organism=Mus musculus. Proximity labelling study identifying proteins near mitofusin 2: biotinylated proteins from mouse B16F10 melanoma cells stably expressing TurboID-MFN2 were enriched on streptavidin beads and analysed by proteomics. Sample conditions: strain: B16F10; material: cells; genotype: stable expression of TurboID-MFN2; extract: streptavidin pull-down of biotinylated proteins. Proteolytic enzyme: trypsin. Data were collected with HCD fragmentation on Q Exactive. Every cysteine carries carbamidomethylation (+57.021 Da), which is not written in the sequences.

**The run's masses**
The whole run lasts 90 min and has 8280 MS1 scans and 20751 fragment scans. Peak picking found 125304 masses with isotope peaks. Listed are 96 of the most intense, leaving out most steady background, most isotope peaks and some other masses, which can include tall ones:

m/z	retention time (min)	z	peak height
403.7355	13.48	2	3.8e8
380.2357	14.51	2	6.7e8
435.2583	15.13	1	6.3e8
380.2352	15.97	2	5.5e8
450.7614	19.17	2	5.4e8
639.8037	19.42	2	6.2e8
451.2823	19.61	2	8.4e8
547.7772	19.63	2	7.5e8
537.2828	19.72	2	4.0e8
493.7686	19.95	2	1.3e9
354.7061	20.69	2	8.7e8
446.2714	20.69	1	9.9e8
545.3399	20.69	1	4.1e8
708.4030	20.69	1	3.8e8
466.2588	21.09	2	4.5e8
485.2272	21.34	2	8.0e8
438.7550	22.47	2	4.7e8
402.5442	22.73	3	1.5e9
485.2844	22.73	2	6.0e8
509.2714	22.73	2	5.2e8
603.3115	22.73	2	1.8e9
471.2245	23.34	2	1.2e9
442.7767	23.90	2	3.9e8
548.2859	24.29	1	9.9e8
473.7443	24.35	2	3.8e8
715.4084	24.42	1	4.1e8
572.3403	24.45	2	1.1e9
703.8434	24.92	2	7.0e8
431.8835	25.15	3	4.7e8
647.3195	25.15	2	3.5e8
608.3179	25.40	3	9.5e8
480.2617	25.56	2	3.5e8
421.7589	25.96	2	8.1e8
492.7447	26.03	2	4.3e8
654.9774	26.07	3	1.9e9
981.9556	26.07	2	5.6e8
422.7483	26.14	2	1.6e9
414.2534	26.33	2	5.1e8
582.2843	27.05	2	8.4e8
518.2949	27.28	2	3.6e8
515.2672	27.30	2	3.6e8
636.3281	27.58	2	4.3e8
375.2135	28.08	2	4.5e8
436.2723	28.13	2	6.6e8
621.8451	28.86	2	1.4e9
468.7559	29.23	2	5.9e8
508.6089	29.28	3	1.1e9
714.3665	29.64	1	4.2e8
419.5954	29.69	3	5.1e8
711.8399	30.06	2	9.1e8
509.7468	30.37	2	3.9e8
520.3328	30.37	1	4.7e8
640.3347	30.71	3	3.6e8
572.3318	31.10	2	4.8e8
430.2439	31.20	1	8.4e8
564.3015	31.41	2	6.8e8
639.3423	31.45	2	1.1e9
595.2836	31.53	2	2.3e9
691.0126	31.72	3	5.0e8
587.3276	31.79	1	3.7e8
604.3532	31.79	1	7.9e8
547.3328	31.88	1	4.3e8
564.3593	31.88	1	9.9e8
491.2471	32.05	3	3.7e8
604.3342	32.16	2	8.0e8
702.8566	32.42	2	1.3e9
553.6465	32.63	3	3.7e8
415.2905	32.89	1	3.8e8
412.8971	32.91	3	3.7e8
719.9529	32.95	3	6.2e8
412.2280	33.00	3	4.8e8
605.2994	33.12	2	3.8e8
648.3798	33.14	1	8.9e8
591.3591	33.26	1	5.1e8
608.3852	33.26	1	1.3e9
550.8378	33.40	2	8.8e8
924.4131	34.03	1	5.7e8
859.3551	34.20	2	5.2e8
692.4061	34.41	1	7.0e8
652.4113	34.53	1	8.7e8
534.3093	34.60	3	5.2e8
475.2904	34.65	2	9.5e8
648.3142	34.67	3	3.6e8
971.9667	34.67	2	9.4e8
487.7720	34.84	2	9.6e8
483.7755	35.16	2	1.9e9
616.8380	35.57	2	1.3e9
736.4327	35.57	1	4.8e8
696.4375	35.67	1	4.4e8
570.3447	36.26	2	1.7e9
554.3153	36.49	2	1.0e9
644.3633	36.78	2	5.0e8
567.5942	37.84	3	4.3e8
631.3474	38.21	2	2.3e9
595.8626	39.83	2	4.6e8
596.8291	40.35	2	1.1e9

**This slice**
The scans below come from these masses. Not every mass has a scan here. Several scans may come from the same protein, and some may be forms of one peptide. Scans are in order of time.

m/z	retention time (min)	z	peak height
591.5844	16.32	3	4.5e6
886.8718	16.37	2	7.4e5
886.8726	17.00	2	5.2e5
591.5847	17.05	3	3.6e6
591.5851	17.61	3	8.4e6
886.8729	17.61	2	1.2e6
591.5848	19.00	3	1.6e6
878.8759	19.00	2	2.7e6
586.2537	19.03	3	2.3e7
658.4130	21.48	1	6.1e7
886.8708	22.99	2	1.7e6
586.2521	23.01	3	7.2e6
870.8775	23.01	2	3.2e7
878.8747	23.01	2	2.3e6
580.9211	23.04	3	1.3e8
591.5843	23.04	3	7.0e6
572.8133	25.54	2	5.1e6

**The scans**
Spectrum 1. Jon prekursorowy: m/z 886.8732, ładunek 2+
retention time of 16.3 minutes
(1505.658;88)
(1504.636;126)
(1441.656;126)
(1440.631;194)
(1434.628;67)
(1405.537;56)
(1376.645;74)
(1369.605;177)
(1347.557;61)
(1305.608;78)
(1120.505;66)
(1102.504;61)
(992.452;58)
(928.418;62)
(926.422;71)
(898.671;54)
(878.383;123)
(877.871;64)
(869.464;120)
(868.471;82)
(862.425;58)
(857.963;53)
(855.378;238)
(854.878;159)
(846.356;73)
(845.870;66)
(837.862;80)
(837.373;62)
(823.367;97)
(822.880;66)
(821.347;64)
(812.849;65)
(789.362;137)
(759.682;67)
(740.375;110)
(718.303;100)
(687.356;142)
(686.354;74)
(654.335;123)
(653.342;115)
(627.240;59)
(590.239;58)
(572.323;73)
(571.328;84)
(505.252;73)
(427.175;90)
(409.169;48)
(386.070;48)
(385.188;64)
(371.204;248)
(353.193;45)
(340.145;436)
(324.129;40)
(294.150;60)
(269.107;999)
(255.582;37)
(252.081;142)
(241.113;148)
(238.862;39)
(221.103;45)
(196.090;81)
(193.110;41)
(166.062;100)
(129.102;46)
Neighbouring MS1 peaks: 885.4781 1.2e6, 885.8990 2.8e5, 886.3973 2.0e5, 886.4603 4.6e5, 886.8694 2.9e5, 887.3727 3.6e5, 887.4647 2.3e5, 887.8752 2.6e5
Ion assignments:
  294.15 y2
  926.42 y7
  1504.64 y12
  821.35 y13²⁺
  269.11 b2
  340.15 b3
  427.18 b4
  590.24 b5
  718.30 b6
  129.10 y1-H2O
  1369.61 y11-CH4SO
  812.85 y13-NH3²⁺
  409.17 b4-H2O
  241.11 a2
  854.88 precursor-CH4SO²⁺
  877.87 precursor-H2O²⁺
  855.38 precursor-CH4SO²⁺ M+1
Possible sequences:
1. MHASYQETQQM[Oxidation]QM[Oxidation]K - confident, 99%
Protein: Kinectin (Ktn1, Q61595)

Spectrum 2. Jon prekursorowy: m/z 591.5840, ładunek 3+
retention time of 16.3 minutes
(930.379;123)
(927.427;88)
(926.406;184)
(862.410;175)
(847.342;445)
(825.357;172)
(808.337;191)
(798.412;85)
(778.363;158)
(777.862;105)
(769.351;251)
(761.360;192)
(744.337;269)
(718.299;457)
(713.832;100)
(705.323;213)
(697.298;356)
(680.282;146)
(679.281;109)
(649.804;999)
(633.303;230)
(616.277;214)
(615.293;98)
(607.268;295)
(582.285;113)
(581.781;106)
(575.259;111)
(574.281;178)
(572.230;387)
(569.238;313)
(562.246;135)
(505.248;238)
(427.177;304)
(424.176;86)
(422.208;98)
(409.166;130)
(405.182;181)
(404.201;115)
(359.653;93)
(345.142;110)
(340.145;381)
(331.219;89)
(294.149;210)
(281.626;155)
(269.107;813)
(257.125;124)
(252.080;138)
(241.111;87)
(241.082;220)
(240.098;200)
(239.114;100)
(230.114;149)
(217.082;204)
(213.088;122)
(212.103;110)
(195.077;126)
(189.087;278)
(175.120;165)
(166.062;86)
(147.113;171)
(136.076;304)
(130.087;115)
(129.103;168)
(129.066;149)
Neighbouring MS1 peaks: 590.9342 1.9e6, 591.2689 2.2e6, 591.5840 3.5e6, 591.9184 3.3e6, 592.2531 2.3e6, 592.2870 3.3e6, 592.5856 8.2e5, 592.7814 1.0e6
The same neutral mass as scan 1, in a different charge state and at about the same time. Shared peaks include that scan's b2, b3, b4, b6, y2 and y7.
Ion assignments:
  147.11 y1
  294.15 y2
  422.21 y3
  569.24 y4
  697.30 y5
  825.36 y6
  926.41 y7
  269.11 b2
  340.15 b3
  427.18 b4
  718.30 b6
  359.65 b6²⁺
  847.34 b7
  424.18 b7²⁺
  129.10 y1-H2O
  130.09 y1-NH3
  405.18 y3-NH3
  505.25 y4-CH4SO
  633.30 y5-CH4SO
  680.28 y5-NH3
  761.36 y6-CH4SO
  808.34 y6-NH3
  862.41 y7-CH4SO
  409.17 b4-H2O
  572.23 b5-H2O
  930.38 b8-H2O
  241.11 a2
  212.10 int(TQ-H2O)
  230.11 int(TQ)
  257.13 int(QQ)
  136.08 imm. Y
Possible sequences:
1. MHASYQETQQM[Oxidation]QM[Oxidation]K - confident, 99%
Protein: Kinectin (Ktn1, Q61595)

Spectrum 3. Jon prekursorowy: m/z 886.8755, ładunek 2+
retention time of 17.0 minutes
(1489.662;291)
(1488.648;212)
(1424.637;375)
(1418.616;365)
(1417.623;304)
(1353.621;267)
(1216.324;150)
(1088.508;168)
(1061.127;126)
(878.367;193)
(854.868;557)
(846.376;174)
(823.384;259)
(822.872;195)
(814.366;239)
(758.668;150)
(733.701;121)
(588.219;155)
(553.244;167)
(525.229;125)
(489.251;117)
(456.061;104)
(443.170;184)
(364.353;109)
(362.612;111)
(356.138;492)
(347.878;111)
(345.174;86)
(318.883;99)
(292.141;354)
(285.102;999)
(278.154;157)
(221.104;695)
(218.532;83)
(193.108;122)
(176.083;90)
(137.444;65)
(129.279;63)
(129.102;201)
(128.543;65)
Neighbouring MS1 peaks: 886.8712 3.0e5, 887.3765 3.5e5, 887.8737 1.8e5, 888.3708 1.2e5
Ion assignments:
  278.15 y2
  553.24 y4
  1417.62 y11
  1488.65 y12
  285.10 b2
  356.14 b3
  443.17 b4
  129.10 y1-H2O
  489.25 y4-CH4SO
  221.10 b2-CH4SO
  292.14 b3-CH4SO
  588.22 b5-H2O
  878.37 precursor-NH3²⁺
  1418.62 y11 M+1
  1489.66 y12 M+1
Possible sequences:
1. M[Oxidation]HASYQETQQM[Oxidation]QMK - probable, 85%
2. M[Oxidation]HASYQETQQMQM[Oxidation]K - unlikely, 5%
Protein: Kinectin (Ktn1, Q61595)

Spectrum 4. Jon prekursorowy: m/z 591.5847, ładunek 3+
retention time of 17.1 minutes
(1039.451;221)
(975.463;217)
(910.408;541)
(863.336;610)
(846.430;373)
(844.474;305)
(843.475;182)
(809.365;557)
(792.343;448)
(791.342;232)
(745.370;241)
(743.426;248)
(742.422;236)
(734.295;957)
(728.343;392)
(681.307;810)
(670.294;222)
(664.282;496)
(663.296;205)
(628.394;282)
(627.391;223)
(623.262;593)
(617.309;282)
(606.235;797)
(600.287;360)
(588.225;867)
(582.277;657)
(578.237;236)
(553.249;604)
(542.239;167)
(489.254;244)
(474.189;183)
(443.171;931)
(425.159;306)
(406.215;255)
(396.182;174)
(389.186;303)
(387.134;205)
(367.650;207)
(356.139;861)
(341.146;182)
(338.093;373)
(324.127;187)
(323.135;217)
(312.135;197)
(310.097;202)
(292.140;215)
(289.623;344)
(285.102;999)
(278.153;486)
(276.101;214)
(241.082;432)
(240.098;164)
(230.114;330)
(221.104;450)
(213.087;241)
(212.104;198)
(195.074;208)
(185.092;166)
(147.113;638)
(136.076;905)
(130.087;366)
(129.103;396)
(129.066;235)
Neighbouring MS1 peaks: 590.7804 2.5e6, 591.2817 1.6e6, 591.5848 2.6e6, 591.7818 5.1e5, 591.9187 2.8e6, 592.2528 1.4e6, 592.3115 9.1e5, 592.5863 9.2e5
The same neutral mass as scan 3, at another charge and at about the same time. Recurring here: that scan's b2, b3, b4, y2 and y4.
Ion assignments:
  147.11 y1
  278.15 y2
  406.22 y3
  553.25 y4
  681.31 y5
  809.37 y6
  910.41 y7
  1039.45 y8
  285.10 b2
  356.14 b3
  443.17 b4
  606.24 b5
  734.30 b6
  367.65 b6²⁺
  863.34 b7
  129.10 y1-H2O
  130.09 y1-NH3
  389.19 y3-NH3
  617.31 y5-CH4SO
  664.28 y5-NH3
  745.37 y6-CH4SO
  792.34 y6-NH3
  975.46 y8-CH4SO
  221.10 b2-CH4SO
  292.14 b3-CH4SO
  425.16 b4-H2O
  542.24 b5-CH4SO
  588.23 b5-H2O
  670.29 b6-CH4SO
  578.24 a5
  212.10 int(TQ-H2O)
  230.11 int(TQ)
  276.10 int(QM[Oxidation])
  136.08 imm. Y
Possible sequences:
1. M[Oxidation]HASYQETQQM[Oxidation]QMK - confident, 99%
Protein: Kinectin (Ktn1, Q61595)

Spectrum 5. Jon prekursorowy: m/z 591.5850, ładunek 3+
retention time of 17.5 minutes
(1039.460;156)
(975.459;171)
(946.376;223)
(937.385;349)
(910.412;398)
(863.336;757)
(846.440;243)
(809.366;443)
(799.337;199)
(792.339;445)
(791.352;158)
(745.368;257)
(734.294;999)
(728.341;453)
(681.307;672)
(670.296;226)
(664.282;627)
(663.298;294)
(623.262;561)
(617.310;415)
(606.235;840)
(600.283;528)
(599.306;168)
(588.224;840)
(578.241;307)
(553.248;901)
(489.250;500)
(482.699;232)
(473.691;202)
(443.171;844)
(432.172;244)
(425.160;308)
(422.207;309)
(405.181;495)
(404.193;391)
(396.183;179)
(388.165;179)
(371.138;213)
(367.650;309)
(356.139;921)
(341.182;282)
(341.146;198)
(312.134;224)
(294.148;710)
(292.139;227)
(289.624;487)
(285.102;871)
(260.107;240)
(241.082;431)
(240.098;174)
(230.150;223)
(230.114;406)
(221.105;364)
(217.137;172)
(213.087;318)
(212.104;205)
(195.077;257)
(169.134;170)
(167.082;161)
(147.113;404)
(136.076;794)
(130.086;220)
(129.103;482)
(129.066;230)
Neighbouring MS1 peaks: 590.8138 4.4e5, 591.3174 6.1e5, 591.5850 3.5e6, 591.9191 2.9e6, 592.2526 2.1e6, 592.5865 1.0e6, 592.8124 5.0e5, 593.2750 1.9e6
Same precursor as scan 4 and at about the same time. A modification may sit on another residue here, which would move the fragments between the two sites. Recurring here: that scan's b6²⁺, b7, y1, y4, y5, y6, y7 and y8.
Ion assignments:
  147.11 y1
  294.15 y2
  422.21 y3
  553.25 y4
  681.31 y5
  809.37 y6
  910.41 y7
  1039.46 y8
  285.10 b2
  356.14 b3
  443.17 b4
  606.24 b5
  734.29 b6
  367.65 b6²⁺
  863.34 b7
  432.17 b7²⁺
  482.70 b8²⁺
  129.10 y1-H2O
  130.09 y1-NH3
  230.15 y2-CH4SO
  489.25 y4-CH4SO
  617.31 y5-CH4SO
  664.28 y5-NH3
  745.37 y6-CH4SO
  792.34 y6-NH3
  975.46 y8-CH4SO
  221.11 b2-CH4SO
  292.14 b3-CH4SO
  425.16 b4-H2O
  213.09 b4-H2O²⁺
  588.22 b5-H2O
  670.30 b6-CH4SO
  799.34 b7-CH4SO
  946.38 b8-H2O
  473.69 b8-H2O²⁺
  578.24 a5
  212.10 int(TQ-H2O)
  230.11 int(TQ)
  260.11 int(QM)
  388.17 int(QQM)
  136.08 imm. Y
Possible sequences:
1. M[Oxidation]HASYQETQQMQM[Oxidation]K - confident, 99%
Protein: Kinectin (Ktn1, Q61595)

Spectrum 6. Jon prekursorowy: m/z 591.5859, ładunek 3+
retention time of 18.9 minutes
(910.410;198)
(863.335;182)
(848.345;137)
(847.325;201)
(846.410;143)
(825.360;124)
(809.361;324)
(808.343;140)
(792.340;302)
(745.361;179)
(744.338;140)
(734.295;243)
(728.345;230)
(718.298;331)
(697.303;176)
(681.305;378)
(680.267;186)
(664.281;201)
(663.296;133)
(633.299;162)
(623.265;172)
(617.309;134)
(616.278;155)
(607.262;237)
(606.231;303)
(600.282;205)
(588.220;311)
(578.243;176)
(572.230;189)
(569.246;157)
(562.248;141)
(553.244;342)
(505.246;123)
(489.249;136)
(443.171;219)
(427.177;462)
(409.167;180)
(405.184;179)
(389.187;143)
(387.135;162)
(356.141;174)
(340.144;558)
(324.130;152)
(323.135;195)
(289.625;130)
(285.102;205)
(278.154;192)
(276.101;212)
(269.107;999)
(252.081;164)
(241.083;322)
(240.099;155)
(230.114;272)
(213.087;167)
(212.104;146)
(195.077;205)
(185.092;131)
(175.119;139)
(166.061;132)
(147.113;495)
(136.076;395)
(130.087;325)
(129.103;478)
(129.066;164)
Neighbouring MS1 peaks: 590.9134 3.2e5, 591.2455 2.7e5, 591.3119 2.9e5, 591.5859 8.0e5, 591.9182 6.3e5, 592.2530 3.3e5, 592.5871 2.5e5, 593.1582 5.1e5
The same neutral mass as scan 3, in a different charge state, but 2 min later. The peaks in common include scan 3's b2, b3, b4, y2 and y4.
Ion assignments:
  147.11 y1
  278.15 y2
  553.24 y4
  681.31 y5
  809.36 y6
  405.18 y6²⁺
  910.41 y7
  285.10 b2
  356.14 b3
  443.17 b4
  606.23 b5
  734.30 b6
  863.34 b7
  129.10 y1-H2O
  130.09 y1-NH3
  389.19 y3-NH3
  489.25 y4-CH4SO
  617.31 y5-CH4SO
  664.28 y5-NH3
  745.36 y6-CH4SO
  792.34 y6-NH3
  846.41 y7-CH4SO
  213.09 b4-H2O²⁺
  588.22 b5-H2O
  136.08 imm. Y
Possible sequences:
1. M[Oxidation]HASYQETQQM[Oxidation]QMK - probable, 95%
Protein: Kinectin (Ktn1, Q61595)

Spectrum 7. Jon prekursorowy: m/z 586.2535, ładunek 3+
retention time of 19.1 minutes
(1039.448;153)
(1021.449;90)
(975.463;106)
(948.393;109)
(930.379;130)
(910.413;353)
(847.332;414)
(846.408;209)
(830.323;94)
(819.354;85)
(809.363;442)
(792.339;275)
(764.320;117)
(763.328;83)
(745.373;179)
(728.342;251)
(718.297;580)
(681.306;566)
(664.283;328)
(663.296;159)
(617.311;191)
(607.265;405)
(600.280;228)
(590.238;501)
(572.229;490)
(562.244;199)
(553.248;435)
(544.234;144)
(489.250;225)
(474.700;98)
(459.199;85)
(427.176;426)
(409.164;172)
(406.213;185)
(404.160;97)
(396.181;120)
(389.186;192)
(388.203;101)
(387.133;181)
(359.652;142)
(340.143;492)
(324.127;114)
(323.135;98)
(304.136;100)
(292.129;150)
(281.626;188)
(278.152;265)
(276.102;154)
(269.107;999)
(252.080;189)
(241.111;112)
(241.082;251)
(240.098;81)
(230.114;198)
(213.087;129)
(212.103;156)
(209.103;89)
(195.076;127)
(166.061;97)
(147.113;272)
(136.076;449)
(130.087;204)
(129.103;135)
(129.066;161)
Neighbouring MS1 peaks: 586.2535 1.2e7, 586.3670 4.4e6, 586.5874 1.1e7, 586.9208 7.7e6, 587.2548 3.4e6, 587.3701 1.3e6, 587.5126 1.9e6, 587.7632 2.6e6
Against scan 2, this peptide measures about 15.99 Da lighter. Shared peaks include scan 2's b2, b3, b4, b6, b6²⁺, b7 and y1. Moved by the same mass: scan 2's y2 to 278.15, y3 to 406.21, y4 to 553.25, y5 to 681.31, y6 to 809.36.
Ion assignments:
  147.11 y1
  278.15 y2
  406.21 y3
  553.25 y4
  681.31 y5
  809.36 y6
  910.41 y7
  1039.45 y8
  269.11 b2
  340.14 b3
  427.18 b4
  590.24 b5
  718.30 b6
  359.65 b6²⁺
  847.33 b7
  948.39 b8
  474.70 b8²⁺
  129.10 y1-H2O
  130.09 y1-NH3
  388.20 y3-H2O
  389.19 y3-NH3
  489.25 y4-CH4SO
  617.31 y5-CH4SO
  664.28 y5-NH3
  792.34 y6-NH3
  846.41 y7-CH4SO
  1021.45 y8-H2O
  409.16 b4-H2O
  572.23 b5-H2O
  930.38 b8-H2O
  241.11 a2
  562.24 a5
  209.10 int(HA)
  212.10 int(TQ-H2O)
  230.11 int(TQ)
  276.10 int(QM[Oxidation])
  292.13 int(YQ)
  404.16 int(QQM[Oxidation])
  459.20 int(HASY)
  136.08 imm. Y
Possible sequences:
1. MHASYQETQQM[Oxidation]QMK - confident, 99%
Protein: Kinectin (Ktn1, Q61595)

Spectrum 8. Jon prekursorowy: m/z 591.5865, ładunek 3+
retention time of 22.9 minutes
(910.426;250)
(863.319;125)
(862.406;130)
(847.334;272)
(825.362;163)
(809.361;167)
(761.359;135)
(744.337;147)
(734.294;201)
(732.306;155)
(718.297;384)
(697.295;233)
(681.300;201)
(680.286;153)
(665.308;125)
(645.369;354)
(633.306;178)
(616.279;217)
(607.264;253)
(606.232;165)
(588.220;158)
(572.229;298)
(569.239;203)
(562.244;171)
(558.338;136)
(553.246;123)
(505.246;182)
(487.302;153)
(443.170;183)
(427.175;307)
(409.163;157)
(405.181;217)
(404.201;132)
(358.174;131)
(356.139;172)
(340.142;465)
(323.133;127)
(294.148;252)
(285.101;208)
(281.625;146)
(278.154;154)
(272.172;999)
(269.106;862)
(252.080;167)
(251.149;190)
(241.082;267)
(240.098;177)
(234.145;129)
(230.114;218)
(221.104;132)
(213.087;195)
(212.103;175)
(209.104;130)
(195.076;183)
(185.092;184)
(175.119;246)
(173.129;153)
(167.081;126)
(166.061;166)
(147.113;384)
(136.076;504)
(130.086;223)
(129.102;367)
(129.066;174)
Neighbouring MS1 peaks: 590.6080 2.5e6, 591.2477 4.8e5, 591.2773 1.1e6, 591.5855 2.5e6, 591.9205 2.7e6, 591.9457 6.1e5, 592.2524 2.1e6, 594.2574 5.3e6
The same neutral mass as scan 1, in a different charge state, but 7 min later. Shared peaks include scan 1's b2, b3, b4, b6 and y2.
Ion assignments:
  147.11 y1
  294.15 y2
  569.24 y4
  697.30 y5
  825.36 y6
  269.11 b2
  340.14 b3
  427.18 b4
  718.30 b6
  847.33 b7
  129.10 y1-H2O
  130.09 y1-NH3
  405.18 y3-NH3
  505.25 y4-CH4SO
  633.31 y5-CH4SO
  761.36 y6-CH4SO
  862.41 y7-CH4SO
  409.16 b4-H2O
  572.23 b5-H2O
  358.17 int(TQQ)
  136.08 imm. Y
Possible sequences:
1. MHASYQETQQM[Oxidation]QM[Oxidation]K - probable, 85%
2. M[Oxidation]HASYQETQQM[Oxidation]QMK - unlikely, 5%
Protein: Kinectin (Ktn1, Q61595)

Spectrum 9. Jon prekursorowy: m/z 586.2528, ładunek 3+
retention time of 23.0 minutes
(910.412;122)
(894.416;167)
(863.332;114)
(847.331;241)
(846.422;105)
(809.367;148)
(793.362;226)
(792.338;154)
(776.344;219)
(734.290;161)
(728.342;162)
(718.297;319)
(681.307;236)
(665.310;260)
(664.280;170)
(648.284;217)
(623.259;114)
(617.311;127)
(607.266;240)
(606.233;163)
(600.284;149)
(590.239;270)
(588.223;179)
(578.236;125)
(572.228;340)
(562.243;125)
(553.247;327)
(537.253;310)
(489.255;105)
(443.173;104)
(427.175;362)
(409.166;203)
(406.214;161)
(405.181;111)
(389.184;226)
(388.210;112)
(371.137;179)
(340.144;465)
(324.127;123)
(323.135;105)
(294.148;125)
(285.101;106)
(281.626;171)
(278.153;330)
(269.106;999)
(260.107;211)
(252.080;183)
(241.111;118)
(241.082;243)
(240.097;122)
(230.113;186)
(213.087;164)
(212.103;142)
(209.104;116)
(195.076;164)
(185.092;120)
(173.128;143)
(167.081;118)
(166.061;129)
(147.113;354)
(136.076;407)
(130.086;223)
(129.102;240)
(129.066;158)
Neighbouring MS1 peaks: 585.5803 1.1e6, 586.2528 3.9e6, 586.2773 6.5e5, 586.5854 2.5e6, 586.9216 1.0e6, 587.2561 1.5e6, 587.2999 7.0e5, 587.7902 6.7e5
Same precursor as scan 7, but 4 min later. The peaks in common include scan 7's b6, y1, y2, y3, y4, y5, y6 and y7.
Ion assignments:
  147.11 y1
  278.15 y2
  406.21 y3
  553.25 y4
  681.31 y5
  809.37 y6
  910.41 y7
  269.11 b2
  340.14 b3
  427.18 b4
  590.24 b5
  718.30 b6
  129.10 y1-H2O
  130.09 y1-NH3
  389.18 y3-NH3
  617.31 y5-CH4SO
  664.28 y5-NH3
  792.34 y6-NH3
  409.17 b4-H2O
  572.23 b5-H2O
  241.11 a2
  562.24 a5
  209.10 int(HA)
  212.10 int(TQ-H2O)
  230.11 int(TQ)
  260.11 int(QM)
  136.08 imm. Y
Possible sequences:
1. MHASYQETQQM[Oxidation]QMK - probable, 95%
Protein: Kinectin (Ktn1, Q61595)

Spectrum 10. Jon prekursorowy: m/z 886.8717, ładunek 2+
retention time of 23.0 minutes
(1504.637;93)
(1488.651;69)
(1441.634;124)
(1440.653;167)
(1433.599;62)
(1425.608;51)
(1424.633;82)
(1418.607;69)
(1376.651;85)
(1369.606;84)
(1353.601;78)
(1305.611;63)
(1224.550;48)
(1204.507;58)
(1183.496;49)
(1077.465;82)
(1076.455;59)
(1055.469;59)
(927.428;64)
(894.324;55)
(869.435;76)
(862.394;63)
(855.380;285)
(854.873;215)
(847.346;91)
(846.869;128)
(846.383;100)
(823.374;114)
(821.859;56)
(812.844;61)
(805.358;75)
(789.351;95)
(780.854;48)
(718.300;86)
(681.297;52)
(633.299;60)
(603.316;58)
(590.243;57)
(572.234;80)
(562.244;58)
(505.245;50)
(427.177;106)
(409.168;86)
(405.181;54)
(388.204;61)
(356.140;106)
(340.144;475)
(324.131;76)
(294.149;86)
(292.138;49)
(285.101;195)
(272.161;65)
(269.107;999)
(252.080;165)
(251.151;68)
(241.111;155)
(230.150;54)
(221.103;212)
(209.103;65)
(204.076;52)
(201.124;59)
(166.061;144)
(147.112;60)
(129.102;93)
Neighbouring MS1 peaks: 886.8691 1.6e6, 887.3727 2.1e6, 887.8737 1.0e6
The same neutral mass as scan 2, in a different charge state, but 7 min later. Recurring here: scan 2's b2, b3, b4, b6, b7, y1 and y2.
Ion assignments:
  147.11 y1
  294.15 y2
  1055.47 y8
  1183.50 y9
  1433.60 y11
  1504.64 y12
  269.11 b2
  340.14 b3
  427.18 b4
  590.24 b5
  718.30 b6
  847.35 b7
  1076.46 b9
  1204.51 b10
  129.10 y1-H2O
  230.15 y2-CH4SO
  405.18 y3-NH3
  505.25 y4-CH4SO
  633.30 y5-CH4SO
  1369.61 y11-CH4SO
  1440.65 y12-CH4SO
  812.84 y13-NH3²⁺
  409.17 b4-H2O
  572.23 b5-H2O
  241.11 a2
  562.24 a5
  854.87 precursor-CH4SO²⁺
  209.10 int(HA)
  855.38 precursor-CH4SO²⁺ M+1
Possible sequences:
1. MHASYQETQQM[Oxidation]QM[Oxidation]K - confident, 99%
Protein: Kinectin (Ktn1, Q61595)

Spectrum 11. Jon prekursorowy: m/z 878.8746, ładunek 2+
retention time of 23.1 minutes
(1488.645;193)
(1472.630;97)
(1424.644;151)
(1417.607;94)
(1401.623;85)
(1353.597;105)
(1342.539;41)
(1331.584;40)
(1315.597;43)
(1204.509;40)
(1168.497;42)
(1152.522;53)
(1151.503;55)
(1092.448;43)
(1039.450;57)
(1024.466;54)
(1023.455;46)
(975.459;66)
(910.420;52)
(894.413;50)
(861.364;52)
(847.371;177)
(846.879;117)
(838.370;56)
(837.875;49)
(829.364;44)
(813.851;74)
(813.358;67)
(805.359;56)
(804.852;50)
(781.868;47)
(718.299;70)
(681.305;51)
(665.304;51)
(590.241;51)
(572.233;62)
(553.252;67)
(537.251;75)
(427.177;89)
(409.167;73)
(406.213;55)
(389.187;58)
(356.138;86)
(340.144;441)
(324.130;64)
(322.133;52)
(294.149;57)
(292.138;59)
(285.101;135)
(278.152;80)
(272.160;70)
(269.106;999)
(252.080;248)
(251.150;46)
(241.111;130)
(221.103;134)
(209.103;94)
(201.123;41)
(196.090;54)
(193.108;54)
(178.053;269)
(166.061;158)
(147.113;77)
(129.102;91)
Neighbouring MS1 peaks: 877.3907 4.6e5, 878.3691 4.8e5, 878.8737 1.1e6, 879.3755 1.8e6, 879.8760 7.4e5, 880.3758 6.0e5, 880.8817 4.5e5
Same neutral mass as scan 9, at another charge and at about the same time. Shared peaks include scan 9's b5, b6, y1, y2, y3, y4, y5 and y7.
Ion assignments:
  147.11 y1
  278.15 y2
  406.21 y3
  553.25 y4
  681.31 y5
  910.42 y7
  1039.45 y8
  1417.61 y11
  1488.65 y12
  813.36 y13²⁺
  269.11 b2
  340.14 b3
  427.18 b4
  590.24 b5
  718.30 b6
  1204.51 b10
  129.10 y1-H2O
  389.19 y3-NH3
  975.46 y8-CH4SO
  1424.64 y12-CH4SO
  804.85 y13-NH3²⁺
  322.13 b3-H2O
  409.17 b4-H2O
  572.23 b5-H2O
  241.11 a2
  846.88 precursor-CH4SO²⁺
  209.10 int(HA)
  805.36 y13-NH3²⁺ M+1
Possible sequences:
1. MHASYQETQQM[Oxidation]QMK - probable, 95%
Protein: Kinectin (Ktn1, Q61595)

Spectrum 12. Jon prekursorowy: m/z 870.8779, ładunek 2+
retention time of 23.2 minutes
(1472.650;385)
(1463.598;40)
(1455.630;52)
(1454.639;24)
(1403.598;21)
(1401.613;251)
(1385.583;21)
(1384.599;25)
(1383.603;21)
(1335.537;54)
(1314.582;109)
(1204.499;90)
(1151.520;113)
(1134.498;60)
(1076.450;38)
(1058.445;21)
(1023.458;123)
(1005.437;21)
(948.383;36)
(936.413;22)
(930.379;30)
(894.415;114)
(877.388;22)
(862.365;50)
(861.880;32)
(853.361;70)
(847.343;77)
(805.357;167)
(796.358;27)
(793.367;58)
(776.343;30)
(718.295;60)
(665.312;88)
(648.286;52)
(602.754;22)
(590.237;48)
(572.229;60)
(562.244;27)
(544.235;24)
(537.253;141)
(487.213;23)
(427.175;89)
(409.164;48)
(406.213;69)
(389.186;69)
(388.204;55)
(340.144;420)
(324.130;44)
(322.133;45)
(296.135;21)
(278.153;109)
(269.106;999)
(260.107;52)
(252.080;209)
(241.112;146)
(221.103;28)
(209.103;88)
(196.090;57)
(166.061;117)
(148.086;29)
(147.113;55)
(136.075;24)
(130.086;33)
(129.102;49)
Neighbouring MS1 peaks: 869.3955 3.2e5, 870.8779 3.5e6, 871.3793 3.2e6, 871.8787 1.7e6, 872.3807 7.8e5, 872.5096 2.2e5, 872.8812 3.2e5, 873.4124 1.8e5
Compared with scan 11, this peptide measures about 15.99 Da lighter. Recurring here: scan 11's b3, b4, b5, b6, b10, y1, y2 and y3. Moved by the same mass: scan 11's y4 to 537.25, y5 to 665.31, y7 to 894.42, y8 to 1023.46, y11 to 1401.61.
Ion assignments:
  147.11 y1
  278.15 y2
  406.21 y3
  537.25 y4
  665.31 y5
  793.37 y6
  894.42 y7
  1023.46 y8
  1151.52 y9
  1314.58 y10
  1401.61 y11
  1472.65 y12
  805.36 y13²⁺
  269.11 b2
  340.14 b3
  427.18 b4
  590.24 b5
  718.30 b6
  847.34 b7
  948.38 b8
  1076.45 b9
  1204.50 b10
  602.75 b10²⁺
  1335.54 b11
  1463.60 b12
  129.10 y1-H2O
  130.09 y1-NH3
  389.19 y3-NH3
  648.29 y5-NH3
  776.34 y6-NH3
  877.39 y7-NH3
  1005.44 y8-H2O
  1134.50 y9-NH3
  1383.60 y11-H2O
  1384.60 y11-NH3
  1454.64 y12-H2O
  1455.63 y12-NH3
  796.36 y13-H2O²⁺
  322.13 b3-H2O
  409.16 b4-H2O
  572.23 b5-H2O
  930.38 b8-H2O
  1058.45 b9-H2O
  241.11 a2
  562.24 a5
  861.88 precursor-H2O²⁺
  862.37 precursor-NH3²⁺
  209.10 int(HA)
  260.11 int(QM)
  296.14 int(HAS)
  487.21 int(QETQ)
  136.08 imm. Y
Possible sequences:
1. MHASYQETQQMQMK - confident, 99%
Protein: Kinectin (Ktn1, Q61595)

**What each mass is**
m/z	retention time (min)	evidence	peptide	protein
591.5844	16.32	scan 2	MHASYQETQQM[Oxidation]QM[Oxidation]K	Ktn1
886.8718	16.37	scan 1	MHASYQETQQM[Oxidation]QM[Oxidation]K	Ktn1
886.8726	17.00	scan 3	M[Oxidation]HASYQETQQM[Oxidation]QMK (site uncertain)	Ktn1
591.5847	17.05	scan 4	M[Oxidation]HASYQETQQM[Oxidation]QMK	Ktn1
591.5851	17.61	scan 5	M[Oxidation]HASYQETQQMQM[Oxidation]K	Ktn1
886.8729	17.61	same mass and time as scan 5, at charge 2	M[Oxidation]HASYQETQQMQM[Oxidation]K	Ktn1
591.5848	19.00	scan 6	M[Oxidation]HASYQETQQM[Oxidation]QMK	Ktn1
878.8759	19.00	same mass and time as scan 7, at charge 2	MHASYQETQQM[Oxidation]QMK	Ktn1
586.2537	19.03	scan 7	MHASYQETQQM[Oxidation]QMK	Ktn1
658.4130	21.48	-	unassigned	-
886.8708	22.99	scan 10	MHASYQETQQM[Oxidation]QM[Oxidation]K	Ktn1
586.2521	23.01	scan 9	MHASYQETQQM[Oxidation]QMK	Ktn1
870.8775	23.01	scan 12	MHASYQETQQMQMK	Ktn1
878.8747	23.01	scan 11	MHASYQETQQM[Oxidation]QMK	Ktn1
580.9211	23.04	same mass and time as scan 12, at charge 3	MHASYQETQQMQMK	Ktn1
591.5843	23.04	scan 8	MHASYQETQQM[Oxidation]QM[Oxidation]K (site uncertain)	Ktn1
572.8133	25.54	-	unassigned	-